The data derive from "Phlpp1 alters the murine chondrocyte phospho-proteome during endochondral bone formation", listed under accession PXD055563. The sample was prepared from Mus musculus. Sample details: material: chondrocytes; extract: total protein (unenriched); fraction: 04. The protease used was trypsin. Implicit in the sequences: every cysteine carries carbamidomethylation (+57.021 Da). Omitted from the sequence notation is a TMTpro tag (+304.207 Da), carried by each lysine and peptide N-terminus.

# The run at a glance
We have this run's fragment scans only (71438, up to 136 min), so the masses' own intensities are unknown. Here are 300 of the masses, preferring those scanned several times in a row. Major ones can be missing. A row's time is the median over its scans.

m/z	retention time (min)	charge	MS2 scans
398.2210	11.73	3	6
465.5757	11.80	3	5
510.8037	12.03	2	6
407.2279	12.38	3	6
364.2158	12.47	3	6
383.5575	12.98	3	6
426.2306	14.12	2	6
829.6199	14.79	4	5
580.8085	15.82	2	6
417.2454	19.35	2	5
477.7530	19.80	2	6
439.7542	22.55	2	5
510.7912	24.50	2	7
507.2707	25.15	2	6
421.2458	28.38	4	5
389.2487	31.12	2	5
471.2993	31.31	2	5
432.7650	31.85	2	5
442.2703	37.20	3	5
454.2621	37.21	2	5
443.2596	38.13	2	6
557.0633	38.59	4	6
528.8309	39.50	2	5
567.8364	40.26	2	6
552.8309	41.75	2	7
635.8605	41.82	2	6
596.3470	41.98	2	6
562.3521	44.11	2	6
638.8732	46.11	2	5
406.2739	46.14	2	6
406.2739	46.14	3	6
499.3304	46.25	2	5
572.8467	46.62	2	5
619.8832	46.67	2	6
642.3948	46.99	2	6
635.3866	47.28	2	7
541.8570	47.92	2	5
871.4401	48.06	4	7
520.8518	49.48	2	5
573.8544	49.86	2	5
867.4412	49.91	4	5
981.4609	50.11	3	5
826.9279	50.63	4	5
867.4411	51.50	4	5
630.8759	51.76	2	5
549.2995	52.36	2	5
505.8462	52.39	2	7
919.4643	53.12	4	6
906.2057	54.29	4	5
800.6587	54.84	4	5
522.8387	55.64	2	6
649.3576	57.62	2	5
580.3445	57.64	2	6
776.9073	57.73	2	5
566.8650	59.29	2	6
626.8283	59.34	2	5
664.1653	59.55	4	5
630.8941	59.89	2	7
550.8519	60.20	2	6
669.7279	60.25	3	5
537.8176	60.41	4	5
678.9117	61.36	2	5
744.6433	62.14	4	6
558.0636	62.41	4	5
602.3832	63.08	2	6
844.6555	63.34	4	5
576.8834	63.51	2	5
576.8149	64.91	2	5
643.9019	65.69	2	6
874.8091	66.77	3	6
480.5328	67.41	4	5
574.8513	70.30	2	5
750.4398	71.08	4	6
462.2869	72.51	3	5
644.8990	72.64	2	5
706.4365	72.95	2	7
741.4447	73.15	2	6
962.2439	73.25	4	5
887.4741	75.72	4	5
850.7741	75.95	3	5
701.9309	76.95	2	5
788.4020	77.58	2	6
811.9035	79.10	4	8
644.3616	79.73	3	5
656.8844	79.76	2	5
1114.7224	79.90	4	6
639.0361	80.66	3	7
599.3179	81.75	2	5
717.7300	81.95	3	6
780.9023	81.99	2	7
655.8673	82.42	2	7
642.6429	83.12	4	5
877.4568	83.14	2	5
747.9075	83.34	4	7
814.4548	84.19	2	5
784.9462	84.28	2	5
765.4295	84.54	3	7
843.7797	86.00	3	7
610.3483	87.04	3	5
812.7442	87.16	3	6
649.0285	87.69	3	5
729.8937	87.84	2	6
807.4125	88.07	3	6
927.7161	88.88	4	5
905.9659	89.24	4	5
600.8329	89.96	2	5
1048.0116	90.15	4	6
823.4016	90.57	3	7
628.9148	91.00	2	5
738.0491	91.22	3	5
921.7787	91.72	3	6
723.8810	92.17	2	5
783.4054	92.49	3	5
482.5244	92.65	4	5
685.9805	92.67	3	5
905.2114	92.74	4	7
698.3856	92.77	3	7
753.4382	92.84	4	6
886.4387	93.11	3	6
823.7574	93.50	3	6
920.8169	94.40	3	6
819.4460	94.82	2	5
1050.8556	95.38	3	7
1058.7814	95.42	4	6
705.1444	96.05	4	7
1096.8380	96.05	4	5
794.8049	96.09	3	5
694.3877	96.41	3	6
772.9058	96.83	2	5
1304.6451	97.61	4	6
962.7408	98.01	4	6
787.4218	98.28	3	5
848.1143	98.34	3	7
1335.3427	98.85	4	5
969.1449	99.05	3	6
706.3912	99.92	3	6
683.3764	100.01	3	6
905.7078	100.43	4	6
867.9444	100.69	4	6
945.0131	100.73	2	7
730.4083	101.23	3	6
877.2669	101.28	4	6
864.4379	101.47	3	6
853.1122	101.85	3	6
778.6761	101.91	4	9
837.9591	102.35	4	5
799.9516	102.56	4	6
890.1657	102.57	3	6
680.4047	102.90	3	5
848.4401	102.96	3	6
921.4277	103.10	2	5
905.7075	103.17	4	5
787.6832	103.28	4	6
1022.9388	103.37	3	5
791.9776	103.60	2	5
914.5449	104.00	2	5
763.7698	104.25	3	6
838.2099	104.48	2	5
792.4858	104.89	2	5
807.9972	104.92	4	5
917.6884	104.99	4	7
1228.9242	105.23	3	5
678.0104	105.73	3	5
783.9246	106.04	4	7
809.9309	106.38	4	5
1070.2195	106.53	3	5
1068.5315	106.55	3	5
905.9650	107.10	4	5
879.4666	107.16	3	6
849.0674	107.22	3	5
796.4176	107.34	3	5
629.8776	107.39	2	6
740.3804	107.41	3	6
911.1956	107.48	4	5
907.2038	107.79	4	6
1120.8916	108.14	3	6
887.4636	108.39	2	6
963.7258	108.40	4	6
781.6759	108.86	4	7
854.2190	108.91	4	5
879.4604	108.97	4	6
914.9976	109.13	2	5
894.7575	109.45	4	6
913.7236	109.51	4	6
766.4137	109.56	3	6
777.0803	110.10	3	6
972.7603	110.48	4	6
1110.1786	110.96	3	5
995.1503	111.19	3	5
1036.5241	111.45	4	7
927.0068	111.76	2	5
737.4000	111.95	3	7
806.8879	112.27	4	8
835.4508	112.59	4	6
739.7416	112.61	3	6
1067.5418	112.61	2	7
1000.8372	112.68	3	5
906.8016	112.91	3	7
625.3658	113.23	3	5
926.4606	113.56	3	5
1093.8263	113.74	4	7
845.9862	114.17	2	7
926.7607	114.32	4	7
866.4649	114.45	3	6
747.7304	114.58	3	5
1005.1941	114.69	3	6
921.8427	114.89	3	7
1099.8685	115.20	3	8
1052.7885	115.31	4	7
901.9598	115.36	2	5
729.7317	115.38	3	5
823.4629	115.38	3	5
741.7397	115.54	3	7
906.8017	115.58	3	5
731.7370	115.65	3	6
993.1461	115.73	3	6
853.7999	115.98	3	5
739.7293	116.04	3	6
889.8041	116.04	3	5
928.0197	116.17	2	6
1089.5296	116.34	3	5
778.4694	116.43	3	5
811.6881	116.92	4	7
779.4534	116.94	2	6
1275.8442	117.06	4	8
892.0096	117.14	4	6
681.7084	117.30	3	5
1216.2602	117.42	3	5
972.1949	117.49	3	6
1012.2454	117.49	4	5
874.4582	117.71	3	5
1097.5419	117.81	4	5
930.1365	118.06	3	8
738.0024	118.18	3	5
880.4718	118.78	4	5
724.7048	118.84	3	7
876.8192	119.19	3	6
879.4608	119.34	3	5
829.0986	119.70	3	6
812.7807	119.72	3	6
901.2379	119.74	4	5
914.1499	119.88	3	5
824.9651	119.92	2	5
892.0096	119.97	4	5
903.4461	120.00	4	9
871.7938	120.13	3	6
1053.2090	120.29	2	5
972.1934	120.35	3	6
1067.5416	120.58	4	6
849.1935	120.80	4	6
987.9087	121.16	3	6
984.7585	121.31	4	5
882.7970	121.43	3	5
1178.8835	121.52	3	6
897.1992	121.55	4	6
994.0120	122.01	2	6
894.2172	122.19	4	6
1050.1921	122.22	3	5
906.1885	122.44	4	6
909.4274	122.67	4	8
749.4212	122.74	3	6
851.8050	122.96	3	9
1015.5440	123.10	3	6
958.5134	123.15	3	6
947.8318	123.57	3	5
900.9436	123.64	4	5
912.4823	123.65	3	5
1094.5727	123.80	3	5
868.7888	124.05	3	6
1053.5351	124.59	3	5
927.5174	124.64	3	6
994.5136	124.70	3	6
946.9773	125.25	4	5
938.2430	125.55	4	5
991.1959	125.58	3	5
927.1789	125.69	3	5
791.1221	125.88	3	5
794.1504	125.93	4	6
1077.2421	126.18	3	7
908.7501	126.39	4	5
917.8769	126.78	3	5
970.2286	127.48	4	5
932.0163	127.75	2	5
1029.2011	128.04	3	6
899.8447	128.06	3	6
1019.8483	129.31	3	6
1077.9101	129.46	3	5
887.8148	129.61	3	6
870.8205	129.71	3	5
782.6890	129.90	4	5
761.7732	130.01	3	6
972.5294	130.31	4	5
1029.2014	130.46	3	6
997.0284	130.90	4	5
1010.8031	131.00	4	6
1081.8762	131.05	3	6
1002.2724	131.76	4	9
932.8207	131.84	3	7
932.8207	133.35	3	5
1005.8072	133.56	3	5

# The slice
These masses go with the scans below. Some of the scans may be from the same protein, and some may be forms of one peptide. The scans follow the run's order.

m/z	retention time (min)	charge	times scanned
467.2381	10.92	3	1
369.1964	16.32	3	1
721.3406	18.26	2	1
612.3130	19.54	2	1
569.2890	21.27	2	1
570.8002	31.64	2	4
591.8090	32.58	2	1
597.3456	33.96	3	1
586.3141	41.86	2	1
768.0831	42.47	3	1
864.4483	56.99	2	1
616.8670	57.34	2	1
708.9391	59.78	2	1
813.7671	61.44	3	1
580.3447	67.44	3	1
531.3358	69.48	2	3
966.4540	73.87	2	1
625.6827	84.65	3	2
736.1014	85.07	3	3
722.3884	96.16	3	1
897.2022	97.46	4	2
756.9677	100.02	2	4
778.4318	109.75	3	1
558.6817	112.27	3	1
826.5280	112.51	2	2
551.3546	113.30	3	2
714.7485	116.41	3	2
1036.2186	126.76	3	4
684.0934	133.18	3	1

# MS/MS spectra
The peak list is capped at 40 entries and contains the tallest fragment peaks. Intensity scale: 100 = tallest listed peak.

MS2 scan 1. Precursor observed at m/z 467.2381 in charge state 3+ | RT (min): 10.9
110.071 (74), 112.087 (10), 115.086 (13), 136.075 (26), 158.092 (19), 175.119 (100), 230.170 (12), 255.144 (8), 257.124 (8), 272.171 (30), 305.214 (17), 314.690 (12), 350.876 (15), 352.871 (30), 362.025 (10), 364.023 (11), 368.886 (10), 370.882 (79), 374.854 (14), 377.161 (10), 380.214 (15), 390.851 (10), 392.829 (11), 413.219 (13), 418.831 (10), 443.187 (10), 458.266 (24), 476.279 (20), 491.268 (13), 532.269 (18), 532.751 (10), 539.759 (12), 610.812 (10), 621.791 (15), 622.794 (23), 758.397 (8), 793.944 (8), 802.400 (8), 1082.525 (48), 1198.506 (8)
Proposed peptide: no confident match

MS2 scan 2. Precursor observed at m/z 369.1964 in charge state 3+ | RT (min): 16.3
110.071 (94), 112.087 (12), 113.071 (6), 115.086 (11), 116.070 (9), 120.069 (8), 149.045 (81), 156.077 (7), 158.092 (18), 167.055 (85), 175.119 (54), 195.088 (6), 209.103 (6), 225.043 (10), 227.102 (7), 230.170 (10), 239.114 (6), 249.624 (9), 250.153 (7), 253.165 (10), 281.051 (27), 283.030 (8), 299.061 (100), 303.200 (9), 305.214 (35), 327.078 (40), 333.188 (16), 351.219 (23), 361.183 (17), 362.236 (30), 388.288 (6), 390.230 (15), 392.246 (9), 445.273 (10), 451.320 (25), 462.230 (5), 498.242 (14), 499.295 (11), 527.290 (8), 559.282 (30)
Proposed peptide: GM[+15.9949]VHADR (confidence 65%)
What each peak is:
imm H: 110.071
imm R-17: 112.087
y1-17: 158.092
y1: 175.119
y4^2: 249.624
tag ion: 305.214
y3: 361.183
b1: 362.236
b2-64: 445.273
y4: 498.242

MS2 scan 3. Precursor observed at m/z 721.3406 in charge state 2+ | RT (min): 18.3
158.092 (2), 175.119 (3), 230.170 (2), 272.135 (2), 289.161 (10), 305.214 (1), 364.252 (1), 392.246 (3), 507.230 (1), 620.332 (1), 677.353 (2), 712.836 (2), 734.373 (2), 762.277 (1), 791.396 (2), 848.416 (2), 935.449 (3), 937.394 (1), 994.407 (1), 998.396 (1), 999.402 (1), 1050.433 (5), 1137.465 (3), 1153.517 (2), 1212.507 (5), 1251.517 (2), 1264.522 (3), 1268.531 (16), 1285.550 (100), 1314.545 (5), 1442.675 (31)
Proposed peptide: SGGGGGGGGSW[+31.9898]GGR (confidence 90%)
What each peak is:
y1-17: 158.092
y1: 175.119
y3-17: 272.135
y3: 289.161
tag ion: 305.214
a1: 364.252
b1: 392.246
y4: 507.230
b5: 620.332
b6: 677.353
b7: 734.373
b8: 791.396
b9: 848.416
b10: 935.449
y13: 1050.433
b11: 1153.517

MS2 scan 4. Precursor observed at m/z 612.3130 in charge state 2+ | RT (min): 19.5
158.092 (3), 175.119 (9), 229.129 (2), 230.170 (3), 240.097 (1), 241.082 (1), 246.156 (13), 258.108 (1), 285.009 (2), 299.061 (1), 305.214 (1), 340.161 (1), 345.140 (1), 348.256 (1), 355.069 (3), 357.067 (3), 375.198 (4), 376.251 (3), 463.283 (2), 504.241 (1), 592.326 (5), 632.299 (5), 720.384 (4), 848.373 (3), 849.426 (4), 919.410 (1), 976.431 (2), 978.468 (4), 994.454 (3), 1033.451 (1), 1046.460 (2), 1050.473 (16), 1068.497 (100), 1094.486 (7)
Proposed peptide: ASEQEEAR (confidence 99%)
What each peak is:
y1-17: 158.092
y1: 175.119
y2-17: 229.129
y2: 246.156
tag ion: 305.214
int. SEQ: 345.140
a1: 348.256
y3: 375.198
b1: 376.251
b2: 463.283
y4: 504.241
b3: 592.326
y5: 632.299
b4: 720.384
y7: 848.373
b5: 849.426
b6: 978.468

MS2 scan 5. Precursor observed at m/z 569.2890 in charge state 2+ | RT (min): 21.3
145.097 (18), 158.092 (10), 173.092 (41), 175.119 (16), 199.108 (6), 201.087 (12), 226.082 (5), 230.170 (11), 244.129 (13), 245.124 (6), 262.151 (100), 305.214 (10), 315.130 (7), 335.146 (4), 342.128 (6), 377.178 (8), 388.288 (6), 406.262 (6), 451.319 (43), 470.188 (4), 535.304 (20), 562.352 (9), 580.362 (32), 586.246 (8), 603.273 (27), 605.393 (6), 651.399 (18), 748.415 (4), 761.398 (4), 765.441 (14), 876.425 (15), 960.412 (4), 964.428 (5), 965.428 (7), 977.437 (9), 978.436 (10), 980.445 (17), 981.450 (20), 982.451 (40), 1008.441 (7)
Proposed peptide: TEPEDSR (confidence 99%)
What each peak is:
y1-17: 158.092
y1: 175.119
y2-17: 245.124
y2: 262.151
tag ion: 305.214
int. PED: 342.128
y3: 377.178
b1: 406.262
b2: 535.304
y5-17: 586.246
y5: 603.273
b4: 761.398
b5: 876.425

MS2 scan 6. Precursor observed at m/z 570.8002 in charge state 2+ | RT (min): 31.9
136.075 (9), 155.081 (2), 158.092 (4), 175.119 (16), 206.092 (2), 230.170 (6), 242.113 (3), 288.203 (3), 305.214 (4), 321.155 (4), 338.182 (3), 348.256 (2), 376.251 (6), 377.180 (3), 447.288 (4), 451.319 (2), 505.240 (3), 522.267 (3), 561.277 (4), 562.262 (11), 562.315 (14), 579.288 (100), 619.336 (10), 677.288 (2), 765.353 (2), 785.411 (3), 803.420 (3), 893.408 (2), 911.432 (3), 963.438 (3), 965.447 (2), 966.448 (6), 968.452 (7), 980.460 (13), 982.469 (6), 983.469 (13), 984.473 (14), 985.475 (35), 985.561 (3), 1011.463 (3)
Proposed peptide: AADGPSYR (confidence 98%)
What each peak is:
imm Y: 136.075
int. GP: 155.081
y1-17: 158.092
y1: 175.119
int. GPS: 242.113
tag ion: 305.214
y2-17: 321.155
y2: 338.182
a1: 348.256
b1: 376.251
b2: 447.288
y4-17: 505.240
y4: 522.267
y5-18: 561.277
y5-17: 562.262
b3: 562.315
y5: 579.288
b4: 619.336
y6-17: 677.288
y7: 765.353
b6-18: 785.411
b6: 803.420

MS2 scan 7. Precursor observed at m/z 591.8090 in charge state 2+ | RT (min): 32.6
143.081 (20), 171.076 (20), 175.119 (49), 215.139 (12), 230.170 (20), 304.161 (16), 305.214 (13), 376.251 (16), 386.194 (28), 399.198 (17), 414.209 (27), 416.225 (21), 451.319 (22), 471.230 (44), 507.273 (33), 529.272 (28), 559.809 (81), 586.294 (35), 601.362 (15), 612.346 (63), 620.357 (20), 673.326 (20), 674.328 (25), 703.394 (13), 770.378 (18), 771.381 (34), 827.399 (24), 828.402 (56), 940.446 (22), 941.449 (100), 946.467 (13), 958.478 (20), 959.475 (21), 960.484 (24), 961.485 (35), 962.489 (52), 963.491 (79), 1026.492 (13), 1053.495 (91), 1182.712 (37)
Proposed peptide: SDIM[+15.9949]PSGR (confidence 90%)
What each peak is:
y1: 175.119
tag ion: 305.214
y4-17: 399.198
y4: 416.225
b2: 507.273
p-64^2: 559.809
y6-64: 612.346
b3: 620.357
b4-64: 703.394

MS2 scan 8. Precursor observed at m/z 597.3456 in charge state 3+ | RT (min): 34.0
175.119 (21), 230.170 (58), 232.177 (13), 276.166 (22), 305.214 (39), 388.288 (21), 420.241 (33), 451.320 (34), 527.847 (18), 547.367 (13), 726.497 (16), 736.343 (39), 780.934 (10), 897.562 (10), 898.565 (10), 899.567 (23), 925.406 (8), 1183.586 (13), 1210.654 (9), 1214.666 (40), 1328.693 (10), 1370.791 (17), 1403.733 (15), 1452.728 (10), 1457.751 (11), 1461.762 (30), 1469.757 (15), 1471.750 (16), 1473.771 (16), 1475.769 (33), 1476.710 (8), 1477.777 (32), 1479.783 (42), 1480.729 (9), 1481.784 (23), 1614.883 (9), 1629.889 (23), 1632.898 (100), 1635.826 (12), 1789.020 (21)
Proposed peptide: DGSGDGNKK (confidence 90%)
What each peak is:
tag ion: 305.214
b1: 420.241
y1: 451.320
y4^2: 527.847
b5: 736.343
y8: 1370.791

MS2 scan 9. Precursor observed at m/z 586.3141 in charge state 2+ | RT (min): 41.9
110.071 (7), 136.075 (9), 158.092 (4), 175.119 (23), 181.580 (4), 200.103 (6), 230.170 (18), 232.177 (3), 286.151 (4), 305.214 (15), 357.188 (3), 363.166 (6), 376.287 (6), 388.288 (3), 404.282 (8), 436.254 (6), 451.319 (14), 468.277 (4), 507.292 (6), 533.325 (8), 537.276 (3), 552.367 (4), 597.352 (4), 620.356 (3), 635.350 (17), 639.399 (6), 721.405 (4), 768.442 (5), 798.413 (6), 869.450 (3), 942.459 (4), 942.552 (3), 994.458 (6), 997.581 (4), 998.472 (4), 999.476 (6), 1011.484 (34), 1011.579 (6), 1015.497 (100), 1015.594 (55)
Proposed peptide: MAQYAQR (confidence 99%)
What each peak is:
imm Y: 136.075
y1-17: 158.092
y1: 175.119
y2-17: 286.151
tag ion: 305.214
y3-17: 357.188
b1: 436.254
b2: 507.292
y4: 537.276
b3: 635.350
b4: 798.413
b5: 869.450

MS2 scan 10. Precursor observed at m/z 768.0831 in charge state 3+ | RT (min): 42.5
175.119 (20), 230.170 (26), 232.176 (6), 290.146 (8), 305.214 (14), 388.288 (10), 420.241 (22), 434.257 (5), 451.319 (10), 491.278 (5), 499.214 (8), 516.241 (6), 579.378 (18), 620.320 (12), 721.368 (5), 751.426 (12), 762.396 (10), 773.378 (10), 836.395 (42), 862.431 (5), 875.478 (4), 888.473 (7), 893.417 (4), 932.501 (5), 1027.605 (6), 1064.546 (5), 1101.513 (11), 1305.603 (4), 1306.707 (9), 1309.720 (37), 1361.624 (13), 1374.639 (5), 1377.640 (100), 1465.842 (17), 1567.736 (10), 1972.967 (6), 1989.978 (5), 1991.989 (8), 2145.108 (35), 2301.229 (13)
Proposed peptide: DAETDGPEKGDQK (confidence 99%)
What each peak is:
tag ion: 305.214
b1: 420.241
y1: 451.319
b2: 491.278
y2: 579.378
b3: 620.320
b4: 721.368
y4: 751.426
b5: 836.395
b11^2: 862.431
b6: 893.417
Another precursor seems to contribute: EAQELGSPEDR, charge 2, m/z 767.89; its peaks: y1 175.119, y2 290.146, y4 516.241, b4 762.396, y7 773.378, b5 875.478, b6 932.501, y10 1101.513

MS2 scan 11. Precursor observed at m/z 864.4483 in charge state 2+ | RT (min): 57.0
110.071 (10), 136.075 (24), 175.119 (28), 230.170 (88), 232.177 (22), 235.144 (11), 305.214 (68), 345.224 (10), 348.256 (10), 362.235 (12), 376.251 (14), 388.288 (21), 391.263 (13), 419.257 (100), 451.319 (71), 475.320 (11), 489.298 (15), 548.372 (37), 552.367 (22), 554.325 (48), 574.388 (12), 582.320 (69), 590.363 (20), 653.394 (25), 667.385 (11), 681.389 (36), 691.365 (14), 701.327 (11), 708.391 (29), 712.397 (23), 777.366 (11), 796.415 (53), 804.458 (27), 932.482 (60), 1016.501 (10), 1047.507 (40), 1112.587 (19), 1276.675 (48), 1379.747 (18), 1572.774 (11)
Proposed peptide: NYVN[+0.9840]GYCTK (confidence 99%)
What each peak is:
imm Y: 136.075
tag ion: 305.214
a1: 391.263
b1: 419.257
y1: 451.319
y2: 552.367
a2: 554.325
b2: 582.320
a3: 653.394
b3: 681.389
y3: 712.397
b4: 796.415
y5: 932.482
b6: 1016.501
y6: 1047.507

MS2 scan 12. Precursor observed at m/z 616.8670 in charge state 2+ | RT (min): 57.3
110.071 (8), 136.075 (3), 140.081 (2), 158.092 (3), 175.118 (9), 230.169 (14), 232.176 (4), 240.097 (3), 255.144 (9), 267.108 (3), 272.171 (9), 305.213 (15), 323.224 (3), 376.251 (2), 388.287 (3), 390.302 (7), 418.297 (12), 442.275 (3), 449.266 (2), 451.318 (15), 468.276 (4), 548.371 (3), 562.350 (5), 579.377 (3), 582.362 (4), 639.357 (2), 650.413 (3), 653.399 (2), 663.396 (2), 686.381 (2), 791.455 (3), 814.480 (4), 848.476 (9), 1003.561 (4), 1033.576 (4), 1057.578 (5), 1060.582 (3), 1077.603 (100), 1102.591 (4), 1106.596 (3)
Proposed peptide: GSITQGIPR (confidence 99%)
What each peak is:
y1-17: 158.092
y1: 175.118
y2-17: 255.144
y2: 272.171
tag ion: 305.213
y4: 442.275
b2: 449.266
b3: 562.350
b4: 663.396
b5: 791.455
b6: 848.476

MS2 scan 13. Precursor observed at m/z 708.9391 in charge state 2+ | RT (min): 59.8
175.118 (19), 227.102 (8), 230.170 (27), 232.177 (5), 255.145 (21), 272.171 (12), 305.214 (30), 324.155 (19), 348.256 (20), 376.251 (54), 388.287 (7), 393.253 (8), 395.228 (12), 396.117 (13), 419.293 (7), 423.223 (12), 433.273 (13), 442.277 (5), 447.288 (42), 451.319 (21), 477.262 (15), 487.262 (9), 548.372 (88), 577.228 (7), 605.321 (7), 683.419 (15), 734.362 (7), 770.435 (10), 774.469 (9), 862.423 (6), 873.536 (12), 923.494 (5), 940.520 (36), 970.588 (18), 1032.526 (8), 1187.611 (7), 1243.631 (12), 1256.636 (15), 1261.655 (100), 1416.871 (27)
Proposed peptide: AAPPEVPK (confidence 99%)
What each peak is:
tag ion: 305.214
int. PPE: 324.155
a1: 348.256
b1: 376.251
a2: 419.293
int. PPEV: 423.223
b2: 447.288
y1: 451.319
y2: 548.372
b5: 770.435
y5: 873.536
y6: 970.588
p: 1416.871

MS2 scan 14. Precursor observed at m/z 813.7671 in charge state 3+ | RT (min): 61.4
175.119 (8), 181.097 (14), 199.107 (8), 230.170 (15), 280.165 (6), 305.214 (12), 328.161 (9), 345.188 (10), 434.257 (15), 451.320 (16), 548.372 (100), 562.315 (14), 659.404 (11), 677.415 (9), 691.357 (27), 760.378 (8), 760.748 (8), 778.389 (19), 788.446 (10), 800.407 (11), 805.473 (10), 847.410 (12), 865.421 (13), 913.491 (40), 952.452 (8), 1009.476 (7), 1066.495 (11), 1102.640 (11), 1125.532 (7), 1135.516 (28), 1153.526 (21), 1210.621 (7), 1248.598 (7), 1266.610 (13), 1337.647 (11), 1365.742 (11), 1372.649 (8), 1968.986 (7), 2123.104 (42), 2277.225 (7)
Proposed peptide: EQESSSGGSLAPTVQEPK (confidence 99%)
What each peak is:
int. PT-18: 181.097
int. PT: 199.107
tag ion: 305.214
b1: 434.257
y1: 451.320
y2: 548.372
b2: 562.315
y3-18: 659.404
y3: 677.415
b3: 691.357
b4-18: 760.378
b4: 778.389
y4-17: 788.446
y4: 805.473
b5-18: 847.410
b5: 865.421
b6: 952.452
b7: 1009.476
b8: 1066.495
y7: 1102.640
a9: 1125.532
b9-18: 1135.516
b9: 1153.526
b10-18: 1248.598
b10: 1266.610
b11: 1337.647

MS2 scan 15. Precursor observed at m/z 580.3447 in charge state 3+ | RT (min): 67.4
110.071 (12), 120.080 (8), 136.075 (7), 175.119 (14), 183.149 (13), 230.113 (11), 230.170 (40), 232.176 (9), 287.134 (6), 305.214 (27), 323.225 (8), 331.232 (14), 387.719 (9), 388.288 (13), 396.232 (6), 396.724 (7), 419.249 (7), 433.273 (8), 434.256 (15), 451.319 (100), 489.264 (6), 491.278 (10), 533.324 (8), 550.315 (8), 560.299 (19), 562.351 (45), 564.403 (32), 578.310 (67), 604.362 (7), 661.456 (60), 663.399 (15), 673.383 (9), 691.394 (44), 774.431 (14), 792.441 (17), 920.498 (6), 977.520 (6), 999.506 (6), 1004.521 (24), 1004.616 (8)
Proposed peptide: EGSITQGTPLK (confidence 99%)
What each peak is:
int. TQ: 230.113
int. TQG: 287.134
tag ion: 305.214
y3^2: 331.232
b1: 434.256
y1: 451.319
b2: 491.278
a3: 550.315
b3-18: 560.299
y2: 564.403
b3: 578.310
y3: 661.456
a4: 663.399
b4-18: 673.383
b4: 691.394
b5-18: 774.431
b5: 792.441
b6: 920.498
b7: 977.520

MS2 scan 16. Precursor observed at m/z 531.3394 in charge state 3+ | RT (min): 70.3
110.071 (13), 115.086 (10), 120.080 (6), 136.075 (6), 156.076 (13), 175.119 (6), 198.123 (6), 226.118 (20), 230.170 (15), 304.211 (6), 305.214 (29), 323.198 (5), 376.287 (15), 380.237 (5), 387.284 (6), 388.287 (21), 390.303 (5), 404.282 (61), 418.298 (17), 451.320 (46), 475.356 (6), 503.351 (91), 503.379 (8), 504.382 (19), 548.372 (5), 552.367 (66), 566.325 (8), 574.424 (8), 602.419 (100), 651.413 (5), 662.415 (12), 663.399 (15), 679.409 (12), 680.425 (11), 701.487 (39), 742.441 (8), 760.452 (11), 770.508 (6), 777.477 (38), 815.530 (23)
Proposed peptide: VVVVNPQTK (confidence 99%)
What each peak is:
int. PQ-28: 198.123
int. PQ: 226.118
tag ion: 305.214
a1: 376.287
y4-18^2: 380.237
b1: 404.282
y1: 451.320
a2: 475.356
b2: 503.351
y2: 552.367
a3: 574.424
b3: 602.419
y3-18: 662.415
y3-17: 663.399
y3: 680.425
b4: 701.487
y4-17: 760.452
y4: 777.477
b5: 815.530

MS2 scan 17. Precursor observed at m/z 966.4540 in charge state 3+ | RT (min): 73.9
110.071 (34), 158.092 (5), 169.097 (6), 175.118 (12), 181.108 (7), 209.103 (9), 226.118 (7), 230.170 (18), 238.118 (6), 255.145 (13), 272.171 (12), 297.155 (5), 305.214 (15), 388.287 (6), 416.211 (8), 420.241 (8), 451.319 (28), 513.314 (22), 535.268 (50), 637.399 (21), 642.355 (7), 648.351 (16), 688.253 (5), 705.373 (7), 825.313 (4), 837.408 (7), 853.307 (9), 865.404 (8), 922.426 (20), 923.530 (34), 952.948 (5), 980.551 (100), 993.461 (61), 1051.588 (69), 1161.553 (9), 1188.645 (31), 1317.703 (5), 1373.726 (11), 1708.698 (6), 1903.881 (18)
Proposed peptide: DIGCGAPACSACGGAHAGPALELQPR (confidence 90%)
What each peak is:
imm H: 110.071
y1-17: 158.092
int. AP: 169.097
y1: 175.118
int. AH-28: 181.108
int. AH: 209.103
int. QP: 226.118
y2-17: 255.145
y2: 272.171
int. GAPA: 297.155
tag ion: 305.214
b1: 420.241
y4: 513.314
y5: 642.355
y17-18^2: 837.408
y8: 923.530
y19-18^2: 952.948
y9: 980.551
y10: 1051.588
y11: 1188.645
y14: 1373.726

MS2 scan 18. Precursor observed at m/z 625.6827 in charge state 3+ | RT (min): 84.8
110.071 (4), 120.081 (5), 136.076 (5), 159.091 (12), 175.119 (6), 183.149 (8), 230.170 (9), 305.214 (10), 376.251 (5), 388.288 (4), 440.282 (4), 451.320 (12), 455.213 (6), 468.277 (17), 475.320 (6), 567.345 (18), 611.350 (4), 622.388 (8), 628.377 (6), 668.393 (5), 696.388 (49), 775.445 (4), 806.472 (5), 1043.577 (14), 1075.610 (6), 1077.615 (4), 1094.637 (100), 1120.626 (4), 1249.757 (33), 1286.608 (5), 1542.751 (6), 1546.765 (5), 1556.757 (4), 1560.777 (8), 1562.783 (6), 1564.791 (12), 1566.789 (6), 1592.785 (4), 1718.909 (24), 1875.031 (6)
Proposed peptide: EQDLQLEELK and a sodium ion in place of a proton (+21.982 Da), position not fixed by the fragments (confidence 30%) / IGRRYGLTYCGVR (confidence 15%)
More than one peptide fits the precursor and some of the fragments.
What each peak is, assuming the first:
tag ion: 305.214
y1: 451.320
p: 1875.031

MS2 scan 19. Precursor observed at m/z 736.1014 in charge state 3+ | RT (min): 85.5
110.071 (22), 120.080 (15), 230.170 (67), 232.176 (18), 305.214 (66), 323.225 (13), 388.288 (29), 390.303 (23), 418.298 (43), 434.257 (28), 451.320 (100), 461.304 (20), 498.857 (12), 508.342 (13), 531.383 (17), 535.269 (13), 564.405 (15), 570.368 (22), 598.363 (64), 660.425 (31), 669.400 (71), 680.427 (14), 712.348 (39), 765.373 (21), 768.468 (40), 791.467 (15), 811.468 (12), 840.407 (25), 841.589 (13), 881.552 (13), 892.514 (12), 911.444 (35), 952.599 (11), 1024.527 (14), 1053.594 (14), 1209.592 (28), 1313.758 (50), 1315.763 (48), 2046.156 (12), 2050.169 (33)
Proposed peptide: EYDQALADLKK (confidence 98%)
What each peak is:
tag ion: 305.214
b1: 434.257
y1: 451.320
y3^2: 498.857
b3: 712.348
b4: 840.407
b5: 911.444
b6: 1024.527

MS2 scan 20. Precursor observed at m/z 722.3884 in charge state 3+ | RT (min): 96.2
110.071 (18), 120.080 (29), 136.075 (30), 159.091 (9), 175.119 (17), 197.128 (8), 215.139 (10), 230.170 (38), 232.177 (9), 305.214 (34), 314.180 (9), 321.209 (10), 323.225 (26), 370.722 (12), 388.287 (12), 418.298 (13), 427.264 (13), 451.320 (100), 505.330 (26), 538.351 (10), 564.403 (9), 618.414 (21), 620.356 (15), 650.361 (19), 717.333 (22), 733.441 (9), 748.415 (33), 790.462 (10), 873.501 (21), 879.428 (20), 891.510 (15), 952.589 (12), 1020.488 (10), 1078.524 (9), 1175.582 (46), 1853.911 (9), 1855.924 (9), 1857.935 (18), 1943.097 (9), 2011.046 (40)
Proposed peptide: SILDGTVPAQGGDSIFQR (confidence 98%)
What each peak is:
imm F: 120.080
y1: 175.119
tag ion: 305.214
b2: 505.330
b3: 618.414
y5: 650.361
b4: 733.441
b5: 790.462
b6-18: 873.501
y8: 879.428
b6: 891.510
y10: 1078.524
y11: 1175.582

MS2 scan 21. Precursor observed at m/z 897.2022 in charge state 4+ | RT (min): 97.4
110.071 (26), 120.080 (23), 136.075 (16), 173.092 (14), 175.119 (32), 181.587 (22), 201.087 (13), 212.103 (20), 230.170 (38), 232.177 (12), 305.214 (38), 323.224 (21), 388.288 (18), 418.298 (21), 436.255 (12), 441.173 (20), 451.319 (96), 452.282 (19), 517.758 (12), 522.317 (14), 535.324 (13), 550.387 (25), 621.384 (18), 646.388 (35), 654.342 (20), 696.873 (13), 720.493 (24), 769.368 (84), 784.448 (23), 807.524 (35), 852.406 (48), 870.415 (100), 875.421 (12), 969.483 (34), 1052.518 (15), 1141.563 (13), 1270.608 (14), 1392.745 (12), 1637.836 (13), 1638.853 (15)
Proposed peptide: FSDDTVTAEPNNDAEALVN[+0.9840]GFEHSGLVK (confidence 90%)
What each peak is:
imm H: 110.071
imm F: 120.080
int. TA: 173.092
int. AE: 201.087
int. PN: 212.103
tag ion: 305.214
int. PNND: 441.173
y1: 451.319
b1: 452.282
y2: 550.387
b3: 654.342
y10^2: 696.873
y4: 720.493
b4: 769.368
y5: 807.524
b5-18: 852.406
b5: 870.415
b6: 969.483
b7-18: 1052.518
b8: 1141.563
b9: 1270.608
y10: 1392.745

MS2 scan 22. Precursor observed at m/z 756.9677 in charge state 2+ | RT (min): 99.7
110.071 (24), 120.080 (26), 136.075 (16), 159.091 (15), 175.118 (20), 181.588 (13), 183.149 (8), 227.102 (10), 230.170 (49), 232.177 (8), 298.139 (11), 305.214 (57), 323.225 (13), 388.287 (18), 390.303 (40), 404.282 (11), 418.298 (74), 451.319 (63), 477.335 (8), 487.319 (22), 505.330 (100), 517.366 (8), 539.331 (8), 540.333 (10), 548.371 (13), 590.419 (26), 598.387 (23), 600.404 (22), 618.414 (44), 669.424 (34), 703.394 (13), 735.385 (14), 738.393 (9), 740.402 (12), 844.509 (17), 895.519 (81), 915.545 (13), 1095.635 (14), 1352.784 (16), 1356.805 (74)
Proposed peptide: ISLPEAFK (confidence 99%)
What each peak is:
imm F: 120.080
int. PE: 227.102
int. PEA: 298.139
tag ion: 305.214
a1: 390.303
b1: 418.298
y1: 451.319
a2: 477.335
b2-18: 487.319
b2: 505.330
a3: 590.419
y2: 598.387
b3-18: 600.404
b3: 618.414
y3: 669.424
b5: 844.509
y5: 895.519
b6: 915.545
y7: 1095.635

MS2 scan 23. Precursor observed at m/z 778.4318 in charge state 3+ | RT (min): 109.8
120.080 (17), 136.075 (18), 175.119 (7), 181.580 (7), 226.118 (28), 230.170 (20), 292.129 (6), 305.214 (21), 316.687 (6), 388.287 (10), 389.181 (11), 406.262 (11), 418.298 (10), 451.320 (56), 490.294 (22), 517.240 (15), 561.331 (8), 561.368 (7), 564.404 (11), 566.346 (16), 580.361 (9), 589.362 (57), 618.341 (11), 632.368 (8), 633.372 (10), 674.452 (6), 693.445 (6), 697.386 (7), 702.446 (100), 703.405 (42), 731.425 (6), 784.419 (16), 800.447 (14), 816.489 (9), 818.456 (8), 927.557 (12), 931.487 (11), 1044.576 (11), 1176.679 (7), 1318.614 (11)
Proposed peptide: NAVIPQYQALFSMDK (confidence 99%)
What each peak is:
imm F: 120.080
imm Y: 136.075
int. PQ: 226.118
int. QY: 292.129
tag ion: 305.214
int. PQY: 389.181
y1: 451.320
b2: 490.294
int. PQYQ: 517.240
a3: 561.368
y2: 566.346
b3: 589.362
a4: 674.452
y3: 697.386
b4: 702.446
y4: 784.419
b6: 927.557
y5: 931.487
y6: 1044.576
Another precursor seems to contribute: GAQAAIVVYDITNTDTFAR, charge 3, m/z 777.42; its peaks: y1 175.119, b3 561.331, b4 632.368, b5 703.405, b6 816.489

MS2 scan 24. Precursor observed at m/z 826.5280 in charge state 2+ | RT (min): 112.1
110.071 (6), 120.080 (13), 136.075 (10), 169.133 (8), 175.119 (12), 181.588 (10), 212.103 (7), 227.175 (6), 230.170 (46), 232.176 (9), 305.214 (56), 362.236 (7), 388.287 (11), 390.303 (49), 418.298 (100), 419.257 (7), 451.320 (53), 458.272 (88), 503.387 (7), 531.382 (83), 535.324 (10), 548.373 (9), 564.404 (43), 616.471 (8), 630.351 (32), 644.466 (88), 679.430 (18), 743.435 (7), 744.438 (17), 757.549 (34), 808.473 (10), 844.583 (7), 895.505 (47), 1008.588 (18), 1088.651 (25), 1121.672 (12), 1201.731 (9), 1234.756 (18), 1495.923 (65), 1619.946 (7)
Proposed peptide: ILLISEDLK (confidence 99%)
What each peak is:
int. LL: 227.175
tag ion: 305.214
a1: 390.303
b1: 418.298
y1: 451.320
a2: 503.387
b2: 531.382
y2: 564.404
a3: 616.471
b3: 644.466
y3: 679.430
b4: 757.549
y4: 808.473
b5: 844.583
y5: 895.505
y6: 1008.588
b7: 1088.651
y7: 1121.672
b8: 1201.731
y8: 1234.756

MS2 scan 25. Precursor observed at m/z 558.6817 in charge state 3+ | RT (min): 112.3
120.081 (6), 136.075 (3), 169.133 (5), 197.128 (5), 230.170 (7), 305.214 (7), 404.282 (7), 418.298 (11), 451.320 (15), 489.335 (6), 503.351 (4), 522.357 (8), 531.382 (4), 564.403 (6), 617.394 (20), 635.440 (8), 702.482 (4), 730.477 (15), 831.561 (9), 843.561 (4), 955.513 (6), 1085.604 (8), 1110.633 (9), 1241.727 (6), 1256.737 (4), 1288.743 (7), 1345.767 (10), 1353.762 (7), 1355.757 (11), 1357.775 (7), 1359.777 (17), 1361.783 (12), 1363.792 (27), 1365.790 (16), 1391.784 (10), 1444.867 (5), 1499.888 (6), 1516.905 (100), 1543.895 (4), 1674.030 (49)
Proposed peptide: ILLISEDLK with a sodium ion in place of a proton (+21.982 Da) (unlocalised) (confidence 40%)
What each peak is:
tag ion: 305.214
b1: 418.298
y1: 451.320
b2: 531.382
y2: 564.403
b7: 1110.633
y8: 1256.737
p: 1674.030

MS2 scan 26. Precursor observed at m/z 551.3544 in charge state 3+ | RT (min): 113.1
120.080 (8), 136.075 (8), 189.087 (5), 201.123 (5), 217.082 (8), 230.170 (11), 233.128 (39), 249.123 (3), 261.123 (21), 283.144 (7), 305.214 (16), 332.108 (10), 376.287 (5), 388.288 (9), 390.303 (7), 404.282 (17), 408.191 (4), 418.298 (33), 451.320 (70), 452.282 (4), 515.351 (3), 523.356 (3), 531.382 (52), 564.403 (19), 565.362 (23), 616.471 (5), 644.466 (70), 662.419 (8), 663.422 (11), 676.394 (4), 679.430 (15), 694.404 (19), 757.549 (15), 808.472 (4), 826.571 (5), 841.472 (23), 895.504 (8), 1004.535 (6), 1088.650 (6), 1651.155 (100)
Same neutral mass as scan 24, in a different charge state. The peaks in common include that scan's b3, b4, b7, y1, y2, y3, y4 and y5.
Proposed peptide: ILLISEDLK (confidence 99%)
What each peak is:
int. SE-28: 189.087
int. IS: 201.123
int. SE: 217.082
tag ion: 305.214
int. SED: 332.108
a1: 390.303
b1: 418.298
y1: 451.320
b2: 531.382
y2: 564.403
a3: 616.471
b3: 644.466
y3: 679.430
b4: 757.549
y4: 808.472
b5-18: 826.571
y5: 895.504
b7: 1088.650

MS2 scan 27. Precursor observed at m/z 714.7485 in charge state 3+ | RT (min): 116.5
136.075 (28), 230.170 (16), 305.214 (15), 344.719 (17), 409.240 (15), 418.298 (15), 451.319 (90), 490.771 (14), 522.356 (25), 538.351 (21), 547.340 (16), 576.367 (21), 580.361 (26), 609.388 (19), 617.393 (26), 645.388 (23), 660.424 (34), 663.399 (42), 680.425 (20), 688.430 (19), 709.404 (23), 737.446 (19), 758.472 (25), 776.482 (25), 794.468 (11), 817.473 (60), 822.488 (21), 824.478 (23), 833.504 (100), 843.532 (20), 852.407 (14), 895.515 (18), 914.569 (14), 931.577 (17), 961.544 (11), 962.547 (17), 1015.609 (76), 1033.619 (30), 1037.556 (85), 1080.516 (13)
Proposed peptide: IQAAEYGLAVLEEK (confidence 99%)
What each peak is:
imm Y: 136.075
tag ion: 305.214
b1: 418.298
y1: 451.319
y2: 580.361
b3: 617.393
b4: 688.430
y3: 709.404
b5: 817.473
y4: 822.488
b7: 1037.556
Another precursor seems to contribute: ELLLSAIDSVNAASK, charge 3, m/z 713.76; its peaks: y2 538.351, b2 547.340, y3 609.388, b3 660.424, y4 680.425, y5 794.468, b6 931.577

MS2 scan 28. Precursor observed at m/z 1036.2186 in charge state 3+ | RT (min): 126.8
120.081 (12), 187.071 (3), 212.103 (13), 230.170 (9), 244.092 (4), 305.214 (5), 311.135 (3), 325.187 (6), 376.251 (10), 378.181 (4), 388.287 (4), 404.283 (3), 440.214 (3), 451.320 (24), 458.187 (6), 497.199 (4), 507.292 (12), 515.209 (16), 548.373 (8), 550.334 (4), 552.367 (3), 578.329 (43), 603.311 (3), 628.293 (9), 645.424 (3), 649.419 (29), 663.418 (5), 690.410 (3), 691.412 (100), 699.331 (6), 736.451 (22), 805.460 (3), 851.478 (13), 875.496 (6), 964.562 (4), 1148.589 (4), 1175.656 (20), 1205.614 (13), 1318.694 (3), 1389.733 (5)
Proposed peptide: AMALPSSGEGLAFFTFPNIDSPTK (confidence 99%)
What each peak is:
imm F: 120.081
int. GE: 187.071
int. PN: 212.103
int. GEG: 244.092
tag ion: 305.214
int. PNI: 325.187
b1: 376.251
int. PNID: 440.214
y1: 451.320
int. PSSGE: 458.187
b2: 507.292
int. PSSGEG: 515.209
a3: 550.334
y2: 552.367
b3: 578.329
y3: 649.419
a4: 663.418
b4: 691.412
y4: 736.451
y5: 851.478
b6: 875.496
y6: 964.562
b9: 1148.589
y8: 1175.656
b10: 1205.614
b11: 1318.694
b12: 1389.733

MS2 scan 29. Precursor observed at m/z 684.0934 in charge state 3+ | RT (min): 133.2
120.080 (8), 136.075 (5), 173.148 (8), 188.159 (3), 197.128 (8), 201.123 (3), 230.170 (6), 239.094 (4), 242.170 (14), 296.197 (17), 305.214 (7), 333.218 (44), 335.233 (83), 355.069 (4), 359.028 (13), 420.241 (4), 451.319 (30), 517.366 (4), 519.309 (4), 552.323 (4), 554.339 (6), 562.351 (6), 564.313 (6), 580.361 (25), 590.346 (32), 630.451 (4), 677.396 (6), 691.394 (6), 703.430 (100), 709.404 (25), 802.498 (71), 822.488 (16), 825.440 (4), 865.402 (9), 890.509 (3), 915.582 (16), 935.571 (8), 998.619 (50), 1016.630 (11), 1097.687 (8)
Proposed peptide: DVALVLTVLLEEK (confidence 99%)
What each peak is:
int. TV: 201.123
tag ion: 305.214
b1: 420.241
y1: 451.319
b2: 519.309
a3: 562.351
y2: 580.361
b3: 590.346
y3-18: 691.394
b4: 703.430
y3: 709.404
b5: 802.498
y4: 822.488
b6: 915.582
y5: 935.571
b7-18: 998.619
b7: 1016.630
b8-18: 1097.687

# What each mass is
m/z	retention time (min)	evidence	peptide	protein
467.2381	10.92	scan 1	unlabelled	-
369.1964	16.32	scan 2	GM[+15.9949]VHADR (uncertain)	Ptpn21, if the peptide is right
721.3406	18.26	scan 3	SGGGGGGGGSW[+31.9898]GGR	Hnrnpa0
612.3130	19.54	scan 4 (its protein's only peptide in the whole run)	ASEQEEAR	Prrc2b (rests on one peptide)
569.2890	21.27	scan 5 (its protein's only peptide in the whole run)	TEPEDSR	Nab1 (rests on one peptide)
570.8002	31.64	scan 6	AADGPSYR	Ncor2
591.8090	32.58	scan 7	SDIM[+15.9949]PSGR	Pum2
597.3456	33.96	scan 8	DGSGDGNKK	Clpx
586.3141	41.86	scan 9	MAQYAQR	Dis3
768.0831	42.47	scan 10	DAETDGPEKGDQK	Pum2
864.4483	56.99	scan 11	NYVN[+0.9840]GYCTK	Sgpl1
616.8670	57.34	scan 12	GSITQGIPR	Ncor2
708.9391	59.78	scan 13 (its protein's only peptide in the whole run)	AAPPEVPK	Slc38a10 (rests on one peptide)
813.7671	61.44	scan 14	EQESSSGGSLAPTVQEPK	Tmx3
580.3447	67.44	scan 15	EGSITQGTPLK	Ncor2
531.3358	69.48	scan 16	VVVVNPQTK	Hnrnpa0
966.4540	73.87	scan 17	DIGCGAPACSACGGAHAGPALELQPR	Dis3
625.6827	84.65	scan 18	EQDLQLEELK with a sodium ion in place of a proton (+21.982 Da); the site is not settled (only a guess)	Uso1, if the peptide is right
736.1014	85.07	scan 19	EYDQALADLKK	Ppid
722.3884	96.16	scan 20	SILDGTVPAQGGDSIFQR	Tmx3
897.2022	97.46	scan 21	FSDDTVTAEPNNDAEALVN[+0.9840]GFEHSGLVK	Bicd2
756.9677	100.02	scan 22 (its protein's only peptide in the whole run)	ISLPEAFK	Tsr1 (rests on one peptide)
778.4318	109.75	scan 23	NAVIPQYQALFSMDK	Clpx
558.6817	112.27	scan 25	ILLISEDLK with a sodium ion in place of a proton (+21.982 Da); the site is not settled (only a guess)	Ppid, if the peptide is right
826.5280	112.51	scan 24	ILLISEDLK	Ppid
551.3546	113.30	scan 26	ILLISEDLK	Ppid
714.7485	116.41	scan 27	IQAAEYGLAVLEEK	Bicd2
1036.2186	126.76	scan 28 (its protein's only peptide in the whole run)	AMALPSSGEGLAFFTFPNIDSPTK	Hmox1 (rests on one peptide)
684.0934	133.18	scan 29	DVALVLTVLLEEK	Tor1aip1

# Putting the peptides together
- Scans 3 and 16: 2 peptides of Heterogeneous nuclear ribonucleoprotein A0 (Hnrnpa0, Q9CX86). These scans cover residues 37-45 and 273-286 of its 305 residues.
- Scans 6, 12 and 15: 3 peptides of Nuclear receptor corepressor 2 (Ncor2, Q9WU42). These scans cover residues 1188-1195, 1320-1328 and 1418-1428 of its 2472 residues.
- Scans 7 and 10: 2 peptides of Pumilio homolog 2 (Pum2, Q80U58). These scans cover residues 120-132 and 700-707 of its 1066 residues.
- Scans 8 and 23: 2 peptides of ATP-dependent clpX-like chaperone, mitochondrial (Clpx, Q9JHS4). These scans cover residues 74-82 and 524-538 of its 634 residues.
- Scans 9 and 17: 2 peptides of Exosome complex exonuclease RRP44 (Dis3, Q9CSH3). These scans cover residues 28-53 and 823-829 of its 958 residues.
- Scans 14 and 20: 2 peptides of Protein disulfide-isomerase TMX3 (Tmx3, Q8BXZ1). These scans cover residues 341-358 and 431-448 of its 456 residues.
- Scans 19, 24 and 26: 2 peptides of Peptidyl-prolyl cis-trans isomerase D (Ppid, Q9CR16). These scans cover residues 219-227 and 322-332 of its 370 residues. Scan 25 may belong here too.
- Scans 21 and 27: 2 peptides of Protein bicaudal D homolog 2 (Bicd2, Q921C5). These scans cover residues 41-54 and 285-312 of its 820 residues.